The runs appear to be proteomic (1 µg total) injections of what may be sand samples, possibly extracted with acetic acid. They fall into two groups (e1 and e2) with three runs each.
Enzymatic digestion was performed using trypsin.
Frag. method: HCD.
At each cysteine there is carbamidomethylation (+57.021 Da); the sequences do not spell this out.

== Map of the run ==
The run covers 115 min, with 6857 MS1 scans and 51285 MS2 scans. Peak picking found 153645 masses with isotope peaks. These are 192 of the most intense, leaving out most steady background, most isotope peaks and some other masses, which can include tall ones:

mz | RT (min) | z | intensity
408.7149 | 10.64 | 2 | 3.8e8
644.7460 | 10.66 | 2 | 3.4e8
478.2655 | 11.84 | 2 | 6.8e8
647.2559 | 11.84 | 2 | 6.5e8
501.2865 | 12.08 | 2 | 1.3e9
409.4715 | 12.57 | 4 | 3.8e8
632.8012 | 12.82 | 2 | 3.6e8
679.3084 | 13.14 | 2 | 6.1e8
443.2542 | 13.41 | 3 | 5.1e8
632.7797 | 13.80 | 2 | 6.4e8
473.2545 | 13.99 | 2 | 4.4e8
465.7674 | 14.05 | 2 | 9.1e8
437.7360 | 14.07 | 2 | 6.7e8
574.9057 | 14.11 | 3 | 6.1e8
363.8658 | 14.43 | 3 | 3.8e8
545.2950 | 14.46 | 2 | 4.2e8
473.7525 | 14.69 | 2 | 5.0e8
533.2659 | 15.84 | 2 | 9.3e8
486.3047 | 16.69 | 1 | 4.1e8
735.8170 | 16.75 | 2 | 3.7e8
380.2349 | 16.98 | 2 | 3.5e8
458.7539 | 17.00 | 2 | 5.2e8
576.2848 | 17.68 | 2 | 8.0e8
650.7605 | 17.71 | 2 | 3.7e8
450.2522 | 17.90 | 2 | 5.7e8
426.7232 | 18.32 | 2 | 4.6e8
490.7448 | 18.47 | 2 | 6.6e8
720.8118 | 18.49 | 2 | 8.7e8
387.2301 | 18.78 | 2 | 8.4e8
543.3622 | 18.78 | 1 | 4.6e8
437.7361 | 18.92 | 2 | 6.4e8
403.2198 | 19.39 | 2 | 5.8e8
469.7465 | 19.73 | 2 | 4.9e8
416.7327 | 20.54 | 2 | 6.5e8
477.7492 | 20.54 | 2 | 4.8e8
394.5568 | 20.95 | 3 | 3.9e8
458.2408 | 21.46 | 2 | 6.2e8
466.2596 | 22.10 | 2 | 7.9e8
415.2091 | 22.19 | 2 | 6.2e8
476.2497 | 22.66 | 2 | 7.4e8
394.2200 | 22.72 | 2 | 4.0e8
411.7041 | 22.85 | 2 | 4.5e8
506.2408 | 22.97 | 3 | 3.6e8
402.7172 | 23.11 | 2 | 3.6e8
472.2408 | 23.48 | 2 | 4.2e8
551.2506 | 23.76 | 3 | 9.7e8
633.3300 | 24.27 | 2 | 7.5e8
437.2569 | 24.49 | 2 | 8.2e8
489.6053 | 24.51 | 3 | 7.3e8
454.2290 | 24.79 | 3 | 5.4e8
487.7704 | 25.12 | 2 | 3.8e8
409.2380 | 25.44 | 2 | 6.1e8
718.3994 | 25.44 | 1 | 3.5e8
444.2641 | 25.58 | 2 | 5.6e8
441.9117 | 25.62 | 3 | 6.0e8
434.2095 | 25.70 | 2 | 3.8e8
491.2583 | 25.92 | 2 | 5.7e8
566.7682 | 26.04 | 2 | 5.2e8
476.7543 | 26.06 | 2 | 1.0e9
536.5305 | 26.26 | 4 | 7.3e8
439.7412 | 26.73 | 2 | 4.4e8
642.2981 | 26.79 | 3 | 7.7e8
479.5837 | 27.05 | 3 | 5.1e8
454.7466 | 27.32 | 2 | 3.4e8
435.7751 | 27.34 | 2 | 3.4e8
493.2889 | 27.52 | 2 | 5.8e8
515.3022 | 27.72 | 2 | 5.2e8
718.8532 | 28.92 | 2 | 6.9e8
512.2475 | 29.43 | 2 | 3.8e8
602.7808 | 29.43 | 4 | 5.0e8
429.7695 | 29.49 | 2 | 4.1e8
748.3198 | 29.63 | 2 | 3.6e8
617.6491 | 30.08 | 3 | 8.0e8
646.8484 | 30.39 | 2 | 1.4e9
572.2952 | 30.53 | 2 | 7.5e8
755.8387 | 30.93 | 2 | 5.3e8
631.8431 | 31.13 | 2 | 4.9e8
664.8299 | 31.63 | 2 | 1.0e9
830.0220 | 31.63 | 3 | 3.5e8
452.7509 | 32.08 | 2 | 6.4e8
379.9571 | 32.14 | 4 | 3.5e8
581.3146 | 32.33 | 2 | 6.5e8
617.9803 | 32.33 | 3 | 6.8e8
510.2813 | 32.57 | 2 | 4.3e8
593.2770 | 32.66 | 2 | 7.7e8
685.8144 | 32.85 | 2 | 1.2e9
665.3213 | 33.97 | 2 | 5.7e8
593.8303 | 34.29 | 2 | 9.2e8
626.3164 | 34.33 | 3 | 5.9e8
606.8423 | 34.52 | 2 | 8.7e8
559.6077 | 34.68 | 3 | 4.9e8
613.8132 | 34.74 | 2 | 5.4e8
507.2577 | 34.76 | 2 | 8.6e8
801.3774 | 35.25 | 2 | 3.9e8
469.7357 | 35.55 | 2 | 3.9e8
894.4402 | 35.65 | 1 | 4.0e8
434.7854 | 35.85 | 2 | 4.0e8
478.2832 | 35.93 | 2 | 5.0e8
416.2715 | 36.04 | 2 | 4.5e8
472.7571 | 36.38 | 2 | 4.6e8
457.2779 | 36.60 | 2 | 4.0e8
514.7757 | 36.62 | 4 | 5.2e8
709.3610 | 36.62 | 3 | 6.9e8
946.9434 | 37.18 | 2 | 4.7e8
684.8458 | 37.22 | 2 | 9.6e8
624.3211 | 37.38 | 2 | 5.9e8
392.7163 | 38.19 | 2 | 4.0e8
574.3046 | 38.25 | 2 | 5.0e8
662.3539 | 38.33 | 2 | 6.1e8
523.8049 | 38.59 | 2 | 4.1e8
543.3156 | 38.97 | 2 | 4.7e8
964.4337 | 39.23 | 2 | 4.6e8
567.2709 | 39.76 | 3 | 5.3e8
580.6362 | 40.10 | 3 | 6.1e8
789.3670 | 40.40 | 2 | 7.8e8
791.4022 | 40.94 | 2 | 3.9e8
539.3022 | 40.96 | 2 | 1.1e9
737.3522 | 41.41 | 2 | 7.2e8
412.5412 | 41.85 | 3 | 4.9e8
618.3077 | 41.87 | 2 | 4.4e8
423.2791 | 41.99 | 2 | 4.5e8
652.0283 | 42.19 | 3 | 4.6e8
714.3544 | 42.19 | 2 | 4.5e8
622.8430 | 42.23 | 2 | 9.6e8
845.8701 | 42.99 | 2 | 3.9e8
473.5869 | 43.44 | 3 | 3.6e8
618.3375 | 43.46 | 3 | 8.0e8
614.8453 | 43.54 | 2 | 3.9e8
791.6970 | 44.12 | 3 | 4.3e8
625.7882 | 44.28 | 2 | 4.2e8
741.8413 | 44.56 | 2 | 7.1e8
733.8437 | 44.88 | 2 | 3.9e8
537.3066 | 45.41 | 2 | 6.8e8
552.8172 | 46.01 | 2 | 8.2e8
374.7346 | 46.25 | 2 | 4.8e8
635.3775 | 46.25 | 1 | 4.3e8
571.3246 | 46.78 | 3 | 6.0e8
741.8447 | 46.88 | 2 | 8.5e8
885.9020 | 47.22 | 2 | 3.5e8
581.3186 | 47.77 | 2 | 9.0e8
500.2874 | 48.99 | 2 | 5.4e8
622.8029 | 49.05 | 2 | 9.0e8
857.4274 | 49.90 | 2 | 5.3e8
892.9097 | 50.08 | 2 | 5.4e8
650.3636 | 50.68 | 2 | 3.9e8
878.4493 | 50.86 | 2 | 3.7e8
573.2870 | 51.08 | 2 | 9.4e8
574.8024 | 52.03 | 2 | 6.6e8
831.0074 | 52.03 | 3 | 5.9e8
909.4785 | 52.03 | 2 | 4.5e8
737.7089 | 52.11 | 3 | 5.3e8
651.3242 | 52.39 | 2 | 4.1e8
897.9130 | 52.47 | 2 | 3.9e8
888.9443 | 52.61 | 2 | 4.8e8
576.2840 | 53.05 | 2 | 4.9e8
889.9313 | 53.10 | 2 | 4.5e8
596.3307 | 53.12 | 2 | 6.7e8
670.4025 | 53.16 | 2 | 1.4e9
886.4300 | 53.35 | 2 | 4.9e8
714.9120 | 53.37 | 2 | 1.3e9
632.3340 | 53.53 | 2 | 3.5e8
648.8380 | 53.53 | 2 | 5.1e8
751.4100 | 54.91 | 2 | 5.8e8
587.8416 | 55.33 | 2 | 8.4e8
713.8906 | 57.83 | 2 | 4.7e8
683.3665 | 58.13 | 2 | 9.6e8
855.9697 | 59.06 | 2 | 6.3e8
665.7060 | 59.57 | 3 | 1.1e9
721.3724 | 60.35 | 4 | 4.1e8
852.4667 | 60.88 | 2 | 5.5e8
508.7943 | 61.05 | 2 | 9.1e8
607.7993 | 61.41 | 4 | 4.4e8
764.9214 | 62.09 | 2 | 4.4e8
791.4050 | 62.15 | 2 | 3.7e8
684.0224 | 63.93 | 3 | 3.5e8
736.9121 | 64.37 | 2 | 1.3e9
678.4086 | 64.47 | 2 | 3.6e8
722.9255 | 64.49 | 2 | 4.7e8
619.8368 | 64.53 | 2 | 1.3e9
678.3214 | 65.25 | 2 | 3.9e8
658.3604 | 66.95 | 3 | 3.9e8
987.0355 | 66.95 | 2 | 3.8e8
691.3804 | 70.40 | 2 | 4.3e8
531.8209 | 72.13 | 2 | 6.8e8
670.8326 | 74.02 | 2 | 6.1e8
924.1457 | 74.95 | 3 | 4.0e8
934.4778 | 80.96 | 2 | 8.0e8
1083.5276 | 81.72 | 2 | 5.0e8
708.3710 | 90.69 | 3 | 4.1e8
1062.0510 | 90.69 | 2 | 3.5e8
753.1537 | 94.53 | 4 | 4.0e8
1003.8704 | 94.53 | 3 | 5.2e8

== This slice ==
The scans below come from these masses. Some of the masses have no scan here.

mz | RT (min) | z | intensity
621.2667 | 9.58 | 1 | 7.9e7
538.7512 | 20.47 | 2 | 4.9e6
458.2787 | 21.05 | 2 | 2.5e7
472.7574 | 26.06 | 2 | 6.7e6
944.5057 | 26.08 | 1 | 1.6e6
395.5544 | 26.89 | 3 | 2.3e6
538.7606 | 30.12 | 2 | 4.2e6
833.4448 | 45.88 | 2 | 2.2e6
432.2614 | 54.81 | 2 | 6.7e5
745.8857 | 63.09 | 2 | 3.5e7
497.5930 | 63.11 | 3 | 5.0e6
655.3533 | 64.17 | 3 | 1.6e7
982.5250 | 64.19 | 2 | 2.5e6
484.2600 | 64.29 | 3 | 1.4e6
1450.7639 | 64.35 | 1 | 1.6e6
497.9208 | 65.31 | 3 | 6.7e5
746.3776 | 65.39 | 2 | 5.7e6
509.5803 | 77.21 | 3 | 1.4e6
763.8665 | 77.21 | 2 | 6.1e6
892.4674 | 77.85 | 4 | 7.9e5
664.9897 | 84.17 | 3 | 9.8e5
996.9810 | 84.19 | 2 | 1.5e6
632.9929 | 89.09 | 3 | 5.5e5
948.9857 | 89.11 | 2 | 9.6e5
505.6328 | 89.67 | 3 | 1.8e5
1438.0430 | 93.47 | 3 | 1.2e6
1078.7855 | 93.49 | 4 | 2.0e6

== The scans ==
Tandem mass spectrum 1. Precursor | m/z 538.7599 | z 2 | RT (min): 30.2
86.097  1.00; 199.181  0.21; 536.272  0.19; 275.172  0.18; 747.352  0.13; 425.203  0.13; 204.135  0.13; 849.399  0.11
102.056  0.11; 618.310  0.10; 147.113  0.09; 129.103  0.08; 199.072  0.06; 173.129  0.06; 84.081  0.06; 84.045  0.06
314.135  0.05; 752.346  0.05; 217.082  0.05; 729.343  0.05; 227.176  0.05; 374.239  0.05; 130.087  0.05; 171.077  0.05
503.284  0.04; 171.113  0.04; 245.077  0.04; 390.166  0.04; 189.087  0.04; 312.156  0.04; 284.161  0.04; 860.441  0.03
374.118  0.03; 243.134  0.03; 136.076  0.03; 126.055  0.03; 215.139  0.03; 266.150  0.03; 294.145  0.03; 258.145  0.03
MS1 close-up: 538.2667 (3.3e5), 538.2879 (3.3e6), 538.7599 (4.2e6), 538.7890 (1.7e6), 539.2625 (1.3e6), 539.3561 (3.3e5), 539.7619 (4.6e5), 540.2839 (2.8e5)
Sequence: ESIEDEVAGK, near certain, 99%
Explained peaks:
imm L/I: 86.097
y3+: 275.172
y7+: 747.352
y2+: 204.135
a1+: 102.056
y6+: 618.310
y1+: 147.113
y1-H2O+: 129.103
b2-H2O+: 199.072
imm K-NH3: 84.081
imm E-H2O: 84.045
b2+: 217.082
y7-H2O+: 729.343
y4+: 374.239
y1-NH3+: 130.087
y5+: 503.284
int. VA: 171.113
int. ED: 245.077
a2+: 189.087
b3-H2O+: 312.156
y8+: 860.441
int. EDE: 374.118
int. IE: 243.134
int. IE-CO: 215.139
y3-NH3+: 258.145

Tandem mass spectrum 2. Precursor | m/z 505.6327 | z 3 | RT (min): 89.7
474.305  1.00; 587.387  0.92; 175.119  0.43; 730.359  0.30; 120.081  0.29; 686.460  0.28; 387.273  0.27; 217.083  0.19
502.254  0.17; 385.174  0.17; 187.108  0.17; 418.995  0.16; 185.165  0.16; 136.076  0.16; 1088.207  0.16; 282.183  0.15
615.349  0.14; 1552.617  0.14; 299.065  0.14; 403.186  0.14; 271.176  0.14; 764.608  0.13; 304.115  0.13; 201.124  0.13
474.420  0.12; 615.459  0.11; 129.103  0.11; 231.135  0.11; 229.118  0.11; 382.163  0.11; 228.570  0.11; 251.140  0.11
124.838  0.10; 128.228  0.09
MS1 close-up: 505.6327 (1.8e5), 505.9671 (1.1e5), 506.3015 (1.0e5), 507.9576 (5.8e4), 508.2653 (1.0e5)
Sequence: VSSEVIDVVLSVIR, near certain, 99%
Explained peaks:
y4+: 474.305
y5+: 587.387
y1+: 175.119
b7+: 730.359
y6+: 686.460
y3+: 387.273
int. SE: 217.083
b5+: 502.254
b4-H2O+: 385.174
b2+: 187.108
b4+: 403.186
y2-NH3+: 271.176
int. SSE: 304.115
int. LS: 201.124
int. EV: 229.118

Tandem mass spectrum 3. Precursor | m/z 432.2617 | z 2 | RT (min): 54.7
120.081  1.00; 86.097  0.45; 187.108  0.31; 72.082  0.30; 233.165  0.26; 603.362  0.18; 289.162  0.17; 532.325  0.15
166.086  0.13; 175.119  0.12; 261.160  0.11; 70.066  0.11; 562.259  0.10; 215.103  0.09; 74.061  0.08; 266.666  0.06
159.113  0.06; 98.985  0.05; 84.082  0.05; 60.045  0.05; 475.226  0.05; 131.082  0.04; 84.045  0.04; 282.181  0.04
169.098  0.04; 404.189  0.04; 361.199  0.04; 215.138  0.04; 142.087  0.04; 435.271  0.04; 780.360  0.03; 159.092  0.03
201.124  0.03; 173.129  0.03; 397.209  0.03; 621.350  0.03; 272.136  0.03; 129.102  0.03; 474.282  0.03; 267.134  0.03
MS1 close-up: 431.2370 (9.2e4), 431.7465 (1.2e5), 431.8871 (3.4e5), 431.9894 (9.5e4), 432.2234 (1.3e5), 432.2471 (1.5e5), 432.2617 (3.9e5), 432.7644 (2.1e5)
Sequence: FLAPFLR, very likely, 95%
Explained peaks:
imm F: 120.081
imm L/I: 86.097
a2+: 233.165
y5+: 603.362
y4+: 532.325
y1+: 175.119
b2+: 261.160
imm P: 70.066
y4++: 266.666
int. LAP: 282.181
int. AP: 169.098
y3+: 435.271
Another precursor seems to contribute: DVLSVAFSADNR [z=3] - b2+ 215.103, y2+ 289.162, y3+ 404.189, y4+ 475.226, y5+ 562.259, y7+ 780.360

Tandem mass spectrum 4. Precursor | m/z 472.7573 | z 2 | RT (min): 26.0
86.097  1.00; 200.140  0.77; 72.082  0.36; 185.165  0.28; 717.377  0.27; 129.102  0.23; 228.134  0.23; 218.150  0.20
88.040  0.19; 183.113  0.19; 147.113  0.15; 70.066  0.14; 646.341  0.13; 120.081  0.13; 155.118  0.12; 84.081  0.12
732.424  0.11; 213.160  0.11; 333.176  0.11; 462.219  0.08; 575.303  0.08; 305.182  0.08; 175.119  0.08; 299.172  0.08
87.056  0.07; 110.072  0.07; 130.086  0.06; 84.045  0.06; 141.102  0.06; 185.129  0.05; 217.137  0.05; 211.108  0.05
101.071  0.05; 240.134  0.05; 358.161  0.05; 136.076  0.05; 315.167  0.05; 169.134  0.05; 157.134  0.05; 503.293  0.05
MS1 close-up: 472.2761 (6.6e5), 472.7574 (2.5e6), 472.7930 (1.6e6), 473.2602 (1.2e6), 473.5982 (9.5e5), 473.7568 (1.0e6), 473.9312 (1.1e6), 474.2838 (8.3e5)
Sequence: NLAALEDAK, near certain, 99%
Explained peaks:
imm L/I: 86.097
a2+: 200.140
y7+: 717.377
y1-H2O+: 129.102
b2+: 228.134
y2+: 218.150
imm D: 88.040
y1+: 147.113
y6+: 646.341
imm K-NH3: 84.081
y3+: 333.176
y4+: 462.219
y5+: 575.303
b3+: 299.172
a1+: 87.056
y1-NH3+: 130.086
imm E-H2O: 84.045
int. LA: 185.129
b2-NH3+: 211.108
int. LED: 358.161
y3-H2O+: 315.167
int. LA-CO: 157.134

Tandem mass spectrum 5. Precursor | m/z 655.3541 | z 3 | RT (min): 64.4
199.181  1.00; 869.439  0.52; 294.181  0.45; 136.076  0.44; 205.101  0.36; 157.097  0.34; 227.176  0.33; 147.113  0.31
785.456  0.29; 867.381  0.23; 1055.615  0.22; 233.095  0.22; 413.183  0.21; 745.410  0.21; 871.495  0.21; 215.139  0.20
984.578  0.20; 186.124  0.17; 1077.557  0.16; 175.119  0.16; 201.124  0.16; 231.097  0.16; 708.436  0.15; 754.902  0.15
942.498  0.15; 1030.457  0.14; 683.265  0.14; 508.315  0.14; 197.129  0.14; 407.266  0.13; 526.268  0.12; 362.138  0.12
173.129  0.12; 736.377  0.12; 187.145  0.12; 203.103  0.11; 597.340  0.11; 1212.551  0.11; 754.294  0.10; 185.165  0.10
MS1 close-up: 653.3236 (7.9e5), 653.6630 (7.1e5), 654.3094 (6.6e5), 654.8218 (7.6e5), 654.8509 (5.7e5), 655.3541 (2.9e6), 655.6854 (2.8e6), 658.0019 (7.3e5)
Sequence: LLTEEGEHALYTVTLFK, near certain, 99%
Explained peaks:
a2+: 199.181
y15++: 869.439
y2+: 294.181
imm Y: 136.076
b2+: 227.176
y1+: 147.113
y9+: 1055.615
y7+: 871.495
int. LT: 215.139
y8+: 984.578
int. TV: 201.124
int. TE: 231.097
y6+: 708.436
y4+: 508.315
int. LT-H2O: 197.129
y3+: 407.266
int. TV-CO: 173.129
int. LT-CO: 187.145
int. TE-CO: 203.103

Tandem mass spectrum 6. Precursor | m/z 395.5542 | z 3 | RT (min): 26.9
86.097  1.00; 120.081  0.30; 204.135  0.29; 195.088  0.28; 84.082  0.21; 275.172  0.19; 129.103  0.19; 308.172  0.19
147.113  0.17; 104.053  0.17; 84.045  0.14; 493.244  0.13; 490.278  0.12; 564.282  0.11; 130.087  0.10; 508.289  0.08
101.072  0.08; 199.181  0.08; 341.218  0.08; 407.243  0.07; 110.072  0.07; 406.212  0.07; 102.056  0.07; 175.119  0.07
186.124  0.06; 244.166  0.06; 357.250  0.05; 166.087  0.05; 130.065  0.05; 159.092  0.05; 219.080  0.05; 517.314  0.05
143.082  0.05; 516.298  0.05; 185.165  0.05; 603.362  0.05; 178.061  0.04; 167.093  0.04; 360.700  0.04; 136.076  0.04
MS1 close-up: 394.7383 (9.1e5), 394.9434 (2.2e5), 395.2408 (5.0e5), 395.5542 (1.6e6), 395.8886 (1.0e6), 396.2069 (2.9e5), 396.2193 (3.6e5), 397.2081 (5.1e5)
Sequence: GHIVTIASMAGK, likely, 80%; GHLVTIASMAGK, long shot, 20%
Explained peaks under the best match:
imm L/I: 86.097
y2+: 204.135
b2+: 195.088
imm K-NH3: 84.082
y3+: 275.172
y1-H2O+: 129.103
b3+: 308.172
y1+: 147.113
imm M: 104.053
y5+: 493.244
b5-H2O+: 490.278
y6+: 564.282
y1-NH3+: 130.087
b5+: 508.289
b4+: 407.243
imm H: 110.072
y4+: 406.212
y2-H2O+: 186.124
int. SM: 219.080
b6-H2O+: 603.362
a2+: 167.093

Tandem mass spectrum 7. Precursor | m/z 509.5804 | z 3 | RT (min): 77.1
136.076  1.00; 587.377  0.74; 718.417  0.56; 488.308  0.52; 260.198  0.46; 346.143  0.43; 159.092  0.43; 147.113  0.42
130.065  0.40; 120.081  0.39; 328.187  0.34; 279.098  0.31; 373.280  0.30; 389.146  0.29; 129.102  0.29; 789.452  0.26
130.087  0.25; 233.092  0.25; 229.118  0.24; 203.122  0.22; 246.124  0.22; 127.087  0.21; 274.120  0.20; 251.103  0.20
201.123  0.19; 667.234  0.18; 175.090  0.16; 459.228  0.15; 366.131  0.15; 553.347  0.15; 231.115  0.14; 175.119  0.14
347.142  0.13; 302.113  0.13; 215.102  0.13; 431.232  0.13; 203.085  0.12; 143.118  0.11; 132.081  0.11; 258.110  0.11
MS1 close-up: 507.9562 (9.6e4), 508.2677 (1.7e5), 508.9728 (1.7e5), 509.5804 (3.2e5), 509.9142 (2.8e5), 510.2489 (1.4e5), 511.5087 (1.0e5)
Sequence: YDSWDAAMVDLLK, near certain, 99%
Explained peaks:
imm Y: 136.076
y5+: 587.377
y6+: 718.417
y4+: 488.308
y2+: 260.198
int. MVD: 346.143
imm W: 159.092
y1+: 147.113
int. VDL: 328.187
b2+: 279.098
y3+: 373.280
int. DSW: 389.146
y1-H2O+: 129.102
y7+: 789.452
y1-NH3+: 130.087
int. DL: 229.118
int. MV-CO: 203.122
int. SW-CO: 246.124
int. SW: 274.120
a2+: 251.103
int. DL-CO: 201.123
b5+: 667.234
int. AM-CO: 175.090
int. MVDL: 459.228
b3+: 366.131
int. MV: 231.115
int. WD: 302.113
int. VD: 215.102
int. AM: 203.085
int. DAA: 258.110

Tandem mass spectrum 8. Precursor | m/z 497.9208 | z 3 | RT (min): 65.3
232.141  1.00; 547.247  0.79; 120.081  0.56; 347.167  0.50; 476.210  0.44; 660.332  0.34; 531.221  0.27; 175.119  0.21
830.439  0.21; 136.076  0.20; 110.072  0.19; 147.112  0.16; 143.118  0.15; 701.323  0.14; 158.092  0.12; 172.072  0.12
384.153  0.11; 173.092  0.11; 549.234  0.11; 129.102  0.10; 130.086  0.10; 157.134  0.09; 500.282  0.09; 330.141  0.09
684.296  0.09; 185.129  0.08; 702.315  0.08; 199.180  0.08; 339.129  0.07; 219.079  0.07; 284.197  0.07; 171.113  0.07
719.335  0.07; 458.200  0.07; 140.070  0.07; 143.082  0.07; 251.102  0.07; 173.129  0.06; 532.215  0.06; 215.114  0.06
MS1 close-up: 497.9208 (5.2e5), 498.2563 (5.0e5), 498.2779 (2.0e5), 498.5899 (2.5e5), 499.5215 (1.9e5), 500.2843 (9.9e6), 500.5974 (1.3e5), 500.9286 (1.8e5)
Sequence: ETGNFLGLLAEN(deam)GR, near certain, 99%
Explained peaks:
y2+: 232.141
y5+: 547.247
imm F: 120.081
y3+: 347.167
y4+: 476.210
y6+: 660.332
b5-H2O+: 531.221
y1+: 175.119
y8+: 830.439
int. LG-CO: 143.118
b7-H2O+: 701.323
y1-NH3+: 158.092
int. GN: 172.072
b4-H2O+: 384.153
b5+: 549.234
int. LA-CO: 157.134
y3-NH3+: 330.141
int. LA: 185.129
b7-NH3+: 702.315
int. LGL: 284.197
int. LG: 171.113
b7+: 719.335
y4-H2O+: 458.200
y2-NH3+: 215.114

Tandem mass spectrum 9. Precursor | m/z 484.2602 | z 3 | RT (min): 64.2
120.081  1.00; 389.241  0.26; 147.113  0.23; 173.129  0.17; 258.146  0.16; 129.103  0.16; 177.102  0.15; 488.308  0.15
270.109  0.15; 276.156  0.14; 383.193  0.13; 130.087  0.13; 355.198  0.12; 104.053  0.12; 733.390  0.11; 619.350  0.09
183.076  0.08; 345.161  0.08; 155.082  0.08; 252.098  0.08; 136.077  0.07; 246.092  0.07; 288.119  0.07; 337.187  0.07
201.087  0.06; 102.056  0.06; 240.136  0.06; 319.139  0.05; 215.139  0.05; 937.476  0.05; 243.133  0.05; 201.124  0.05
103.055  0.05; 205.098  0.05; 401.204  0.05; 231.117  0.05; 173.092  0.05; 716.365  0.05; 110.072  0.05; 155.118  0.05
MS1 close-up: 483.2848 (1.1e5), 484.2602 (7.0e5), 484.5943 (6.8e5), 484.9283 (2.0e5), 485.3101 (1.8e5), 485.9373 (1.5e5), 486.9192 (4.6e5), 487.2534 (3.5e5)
Sequence: EASIIGFNMVLEK, near certain, 99%
Explained peaks:
imm F: 120.081
y3+: 389.241
y1+: 147.113
int. SI-CO: 173.129
y2-H2O+: 258.146
y1-H2O+: 129.103
int. GF-CO: 177.102
y4+: 488.308
b3-H2O+: 270.109
y2+: 276.156
b4-H2O+: 383.193
y1-NH3+: 130.087
imm M: 104.053
y6+: 733.390
y5+: 619.350
b2-H2O+: 183.076
int. NMV: 345.161
int. NM: 246.092
b3+: 288.119
b2+: 201.087
a1+: 102.056
int. GFN: 319.139
int. LE-CO: 215.139
y8+: 937.476
int. LE: 243.133
int. SI: 201.124
int. GF: 205.098
b4+: 401.204
int. MV: 231.117
a2+: 173.092
y6-NH3+: 716.365

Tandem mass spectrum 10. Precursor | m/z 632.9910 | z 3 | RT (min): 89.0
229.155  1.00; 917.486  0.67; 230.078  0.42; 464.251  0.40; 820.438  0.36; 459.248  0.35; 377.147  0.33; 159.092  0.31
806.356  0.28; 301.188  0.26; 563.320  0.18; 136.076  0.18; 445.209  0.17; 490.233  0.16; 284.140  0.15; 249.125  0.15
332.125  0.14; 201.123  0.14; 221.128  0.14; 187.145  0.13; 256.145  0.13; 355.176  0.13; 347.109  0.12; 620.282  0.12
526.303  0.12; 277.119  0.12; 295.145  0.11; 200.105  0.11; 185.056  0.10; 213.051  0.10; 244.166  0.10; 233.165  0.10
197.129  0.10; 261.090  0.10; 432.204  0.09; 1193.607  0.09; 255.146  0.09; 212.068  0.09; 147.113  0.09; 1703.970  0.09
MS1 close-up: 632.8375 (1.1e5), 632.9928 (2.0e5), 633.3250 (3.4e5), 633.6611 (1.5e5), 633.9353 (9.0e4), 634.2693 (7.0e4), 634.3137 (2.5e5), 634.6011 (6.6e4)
Sequence: DNFLLTFEPWAVYGPK, near certain, 99%
Explained peaks:
y8+: 917.486
b2+: 230.078
y4+: 464.251
y7+: 820.438
y8++: 459.248
b3+: 377.147
imm W: 159.092
y3+: 301.188
y5+: 563.320
imm Y: 136.076
b4+: 490.233
int. PW: 284.140
int. TF: 249.125
int. TF-CO: 221.128
int. PW-CO: 256.145
int. PWA: 355.176
int. FE: 277.119
b2-NH3+: 213.051
y2+: 244.166
y10+: 1193.607
b2-H2O+: 212.068
y1+: 147.113

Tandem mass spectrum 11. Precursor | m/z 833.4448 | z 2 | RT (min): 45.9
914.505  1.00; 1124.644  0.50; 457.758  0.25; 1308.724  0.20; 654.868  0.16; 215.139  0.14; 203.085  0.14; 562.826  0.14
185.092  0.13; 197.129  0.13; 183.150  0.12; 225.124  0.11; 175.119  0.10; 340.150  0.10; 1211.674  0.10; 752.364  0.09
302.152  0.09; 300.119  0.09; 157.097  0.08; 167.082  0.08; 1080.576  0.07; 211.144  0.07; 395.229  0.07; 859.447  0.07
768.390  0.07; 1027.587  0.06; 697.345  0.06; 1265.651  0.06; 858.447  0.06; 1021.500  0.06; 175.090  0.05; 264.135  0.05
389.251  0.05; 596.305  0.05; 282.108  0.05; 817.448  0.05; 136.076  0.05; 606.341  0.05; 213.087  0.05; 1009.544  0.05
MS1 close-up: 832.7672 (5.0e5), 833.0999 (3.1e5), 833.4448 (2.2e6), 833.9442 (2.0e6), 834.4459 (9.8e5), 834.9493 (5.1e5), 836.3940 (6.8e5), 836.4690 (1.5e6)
Sequence: EIDPSPLPNNSITIR, near certain, 99%
Explained peaks:
y8+: 914.505
y10+: 1124.644
y8++: 457.758
y12+: 1308.724
y12++: 654.868
a2+: 215.139
y10++: 562.826
int. PS: 185.092
int. PL-CO: 183.150
b2-H2O+: 225.124
y1+: 175.119
b3-H2O+: 340.150
y11+: 1211.674
int. DPS: 300.119
int. PS-CO: 157.097
int. PS-H2O: 167.082
int. PL: 211.144
int. PSPL: 395.229
y9+: 1027.587
y3+: 389.251
int. DPS-H2O: 282.108
y7+: 817.448
y11++: 606.341
int. DP: 213.087

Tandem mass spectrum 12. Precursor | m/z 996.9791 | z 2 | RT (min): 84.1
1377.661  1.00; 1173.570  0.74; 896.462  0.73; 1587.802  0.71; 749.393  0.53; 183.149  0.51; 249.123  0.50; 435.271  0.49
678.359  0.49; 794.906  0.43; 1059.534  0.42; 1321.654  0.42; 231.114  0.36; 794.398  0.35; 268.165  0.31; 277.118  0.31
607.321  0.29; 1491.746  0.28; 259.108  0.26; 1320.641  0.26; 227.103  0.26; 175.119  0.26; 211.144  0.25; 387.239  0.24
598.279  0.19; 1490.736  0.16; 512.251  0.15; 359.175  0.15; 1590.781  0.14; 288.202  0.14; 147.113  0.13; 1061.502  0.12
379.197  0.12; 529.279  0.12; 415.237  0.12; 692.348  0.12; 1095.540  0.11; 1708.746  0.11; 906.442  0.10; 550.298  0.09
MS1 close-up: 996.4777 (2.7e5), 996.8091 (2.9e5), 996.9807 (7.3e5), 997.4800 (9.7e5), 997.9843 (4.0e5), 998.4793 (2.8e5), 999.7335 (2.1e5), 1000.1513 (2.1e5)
Sequence: EFEPLGFNYFAAGDFIR, near certain, 99%
Explained peaks:
y12+: 1377.661
y10+: 1173.570
y8+: 896.462
y14+: 1587.802
y7+: 749.393
int. PL-CO: 183.149
a2+: 249.123
y3+: 435.271
y6+: 678.359
y14++ M+1: 794.906
y9+: 1059.534
y11+ M+1: 1321.654
y14++: 794.398
int. PLG: 268.165
b2+: 277.118
y5+: 607.321
y13+ M+1: 1491.746
b2-H2O+: 259.108
y11+: 1320.641
int. EP: 227.103
y1+: 175.119
int. PL: 211.144
y13+: 1490.736
y2+: 288.202
int. PLGFN: 529.279
int. PLGF: 415.237
y4+: 550.298

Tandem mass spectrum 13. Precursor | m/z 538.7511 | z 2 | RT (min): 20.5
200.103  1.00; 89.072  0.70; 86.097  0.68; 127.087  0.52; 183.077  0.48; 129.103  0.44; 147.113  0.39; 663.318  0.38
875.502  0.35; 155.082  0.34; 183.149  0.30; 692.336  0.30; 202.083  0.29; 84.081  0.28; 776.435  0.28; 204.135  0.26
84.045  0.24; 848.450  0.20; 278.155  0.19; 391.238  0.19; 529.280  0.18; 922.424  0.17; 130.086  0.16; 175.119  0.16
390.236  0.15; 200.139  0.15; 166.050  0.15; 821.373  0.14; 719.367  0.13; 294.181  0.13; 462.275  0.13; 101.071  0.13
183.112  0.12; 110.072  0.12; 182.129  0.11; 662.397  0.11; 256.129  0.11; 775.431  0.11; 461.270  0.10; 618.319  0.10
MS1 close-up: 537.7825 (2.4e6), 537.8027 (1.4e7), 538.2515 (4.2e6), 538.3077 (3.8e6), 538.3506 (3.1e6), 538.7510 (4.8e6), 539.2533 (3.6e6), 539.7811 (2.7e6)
Sequence: GPTEGDELMK, near certain, 99%
Explained peaks:
imm L/I: 86.097
a2+: 127.087
y1-H2O+: 129.103
y1+: 147.113
b2+: 155.082
y6+: 692.336
imm K-NH3: 84.081
imm E-H2O: 84.045
y2+: 278.155
y3+: 391.238
y8+: 922.424
y1-NH3+: 130.086
y7+: 821.373
b3+: 256.129

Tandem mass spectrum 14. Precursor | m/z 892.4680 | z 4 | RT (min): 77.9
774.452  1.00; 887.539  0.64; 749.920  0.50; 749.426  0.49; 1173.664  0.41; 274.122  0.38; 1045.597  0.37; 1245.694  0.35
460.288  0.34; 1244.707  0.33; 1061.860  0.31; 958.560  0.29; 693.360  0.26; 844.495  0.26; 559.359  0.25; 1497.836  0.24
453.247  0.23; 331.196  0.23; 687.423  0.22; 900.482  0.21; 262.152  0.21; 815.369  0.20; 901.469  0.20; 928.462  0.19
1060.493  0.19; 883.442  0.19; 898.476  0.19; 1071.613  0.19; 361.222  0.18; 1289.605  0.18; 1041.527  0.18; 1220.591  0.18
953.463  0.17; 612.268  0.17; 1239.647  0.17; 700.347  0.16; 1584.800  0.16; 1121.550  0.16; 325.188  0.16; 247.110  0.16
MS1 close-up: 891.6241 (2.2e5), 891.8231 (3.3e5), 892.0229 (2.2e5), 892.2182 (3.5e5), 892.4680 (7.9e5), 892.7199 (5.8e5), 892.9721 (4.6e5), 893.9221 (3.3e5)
Sequence: GELTEGIDILDENGQVIGQSPGVAQSAISQVVVSR isolated at M+1, likely, 80%; GELTEGIDILDEN(deam)GQVIGQSPGVAQSAISQVVVSR, long shot, 10%
Explained peaks under the best match:
y7+: 774.452
y8+: 887.539
y15++ M+1: 749.920
y15++: 749.426
y11+: 1173.664
y10+: 1045.597
y4+: 460.288
y12+: 1244.707
y9+: 958.560
y5+: 559.359
y15+: 1497.836
int. PGVAQ: 453.247
y6+: 687.423
y2+: 262.152
b8+: 815.369
b9+: 928.462
y3+: 361.222
b10+: 1041.527
b7+: 700.347
int. PGVA: 325.188

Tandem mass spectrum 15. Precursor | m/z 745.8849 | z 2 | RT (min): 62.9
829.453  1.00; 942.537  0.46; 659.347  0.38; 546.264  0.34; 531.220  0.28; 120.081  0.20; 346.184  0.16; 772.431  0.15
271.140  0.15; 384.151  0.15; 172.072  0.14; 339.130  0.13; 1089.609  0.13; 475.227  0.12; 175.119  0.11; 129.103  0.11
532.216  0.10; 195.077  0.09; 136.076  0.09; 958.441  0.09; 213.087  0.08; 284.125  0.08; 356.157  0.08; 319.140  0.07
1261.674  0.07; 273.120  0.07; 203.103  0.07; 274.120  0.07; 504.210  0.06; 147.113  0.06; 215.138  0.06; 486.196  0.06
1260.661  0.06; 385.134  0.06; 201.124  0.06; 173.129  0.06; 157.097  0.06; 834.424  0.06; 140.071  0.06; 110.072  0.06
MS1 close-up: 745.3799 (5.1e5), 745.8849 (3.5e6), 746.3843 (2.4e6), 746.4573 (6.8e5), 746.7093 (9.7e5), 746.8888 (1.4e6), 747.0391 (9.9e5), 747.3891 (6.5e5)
Compared with scan 8, this peptide measures about 0.99 Da lighter. Shared peaks include that scan's y1+. Moved by the same mass: that scan's y3+ to 346.184, y4+ to 475.227, y5+ to 546.264, y6+ to 659.347, y8+ to 829.453.
Sequence: ETGNFLGLLAENGR, near certain, 99%
Explained peaks:
y8+: 829.453
y9+: 942.537
y6+: 659.347
y5+: 546.264
b5-H2O+: 531.220
imm F: 120.081
y3+: 346.184
y7+: 772.431
b4-H2O+: 384.151
int. GN: 172.072
y10+: 1089.609
y4+: 475.227
y1+: 175.119
b2-H2O+: 213.087
int. GNF: 319.140
y12+ M+1: 1261.674
int. TGN: 273.120
a2+: 203.103
y12+: 1260.661
b4-NH3+: 385.134

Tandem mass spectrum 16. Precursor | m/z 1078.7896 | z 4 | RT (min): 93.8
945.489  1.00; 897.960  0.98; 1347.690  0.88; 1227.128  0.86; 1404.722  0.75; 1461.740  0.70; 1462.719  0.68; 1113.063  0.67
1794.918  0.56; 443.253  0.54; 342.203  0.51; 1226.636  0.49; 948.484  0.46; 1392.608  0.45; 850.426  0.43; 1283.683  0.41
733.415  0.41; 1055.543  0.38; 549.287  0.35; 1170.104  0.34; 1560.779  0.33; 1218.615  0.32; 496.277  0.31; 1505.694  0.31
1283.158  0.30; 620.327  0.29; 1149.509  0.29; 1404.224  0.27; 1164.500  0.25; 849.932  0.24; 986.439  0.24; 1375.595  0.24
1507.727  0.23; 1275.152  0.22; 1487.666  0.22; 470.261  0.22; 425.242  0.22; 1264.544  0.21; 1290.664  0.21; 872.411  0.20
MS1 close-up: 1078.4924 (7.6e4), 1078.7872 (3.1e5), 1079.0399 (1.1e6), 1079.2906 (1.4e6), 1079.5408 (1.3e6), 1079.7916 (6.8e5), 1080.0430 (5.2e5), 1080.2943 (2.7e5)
Sequence: DLLTADDGANYDQIIEINLDTLTPHVNGPFTPDLASSIDK, near certain, 99%
Explained peaks:
y9+: 945.489
y17++: 897.960
y13+: 1347.690
y23++ M+1: 1227.128
y26++ M+1: 1404.722
y14+: 1461.740
y21++: 1113.063
y17+: 1794.918
b4+: 443.253
b3+: 342.203
y23++: 1226.636
y18++: 948.484
b13+: 1392.608
y7+: 733.415
y20++: 1055.543
y5+: 549.287
y15+: 1560.779
b5-H2O+: 496.277
b14+: 1505.694
y24++: 1283.158
y6+: 620.327
b11+: 1149.509
y26++: 1404.224
b10+: 986.439
b13-NH3+: 1375.595
b14-H2O+: 1487.666
int. DQII: 470.261
b4-H2O+: 425.242
b12+: 1264.544
y12+: 1290.664
b9+: 872.411

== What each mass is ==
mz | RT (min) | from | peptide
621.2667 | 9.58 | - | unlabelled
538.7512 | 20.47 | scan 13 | GPTEGDELMK
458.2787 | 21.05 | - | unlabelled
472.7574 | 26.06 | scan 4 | NLAALEDAK
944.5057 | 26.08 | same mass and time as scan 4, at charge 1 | NLAALEDAK
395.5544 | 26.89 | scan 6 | GHIVTIASMAGK (I or L uncertain)
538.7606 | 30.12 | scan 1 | ESIEDEVAGK
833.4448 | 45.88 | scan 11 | EIDPSPLPNNSITIR
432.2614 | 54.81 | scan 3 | FLAPFLR
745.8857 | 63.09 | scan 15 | ETGNFLGLLAENGR
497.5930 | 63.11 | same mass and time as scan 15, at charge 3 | ETGNFLGLLAENGR
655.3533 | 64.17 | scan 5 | LLTEEGEHALYTVTLFK
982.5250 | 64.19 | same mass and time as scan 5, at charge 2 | LLTEEGEHALYTVTLFK
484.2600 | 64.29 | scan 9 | EASIIGFNMVLEK
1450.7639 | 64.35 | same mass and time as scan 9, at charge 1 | EASIIGFNMVLEK
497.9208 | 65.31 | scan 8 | ETGNFLGLLAEN(deam)GR
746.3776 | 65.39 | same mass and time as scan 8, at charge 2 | ETGNFLGLLAEN(deam)GR
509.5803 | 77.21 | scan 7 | YDSWDAAMVDLLK
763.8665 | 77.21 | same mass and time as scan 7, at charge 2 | YDSWDAAMVDLLK
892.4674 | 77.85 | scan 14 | GELTEGIDILDENGQVIGQSPGVAQSAISQVVVSR isolated at M+1 (uncertain)
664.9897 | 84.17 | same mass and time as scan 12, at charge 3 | EFEPLGFNYFAAGDFIR
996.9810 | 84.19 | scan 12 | EFEPLGFNYFAAGDFIR
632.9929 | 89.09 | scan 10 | DNFLLTFEPWAVYGPK
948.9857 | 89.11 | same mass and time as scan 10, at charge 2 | DNFLLTFEPWAVYGPK
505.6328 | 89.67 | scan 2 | VSSEVIDVVLSVIR
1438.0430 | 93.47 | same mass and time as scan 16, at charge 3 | DLLTADDGANYDQIIEINLDTLTPHVNGPFTPDLASSIDK
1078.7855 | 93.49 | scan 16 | DLLTADDGANYDQIIEINLDTLTPHVNGPFTPDLASSIDK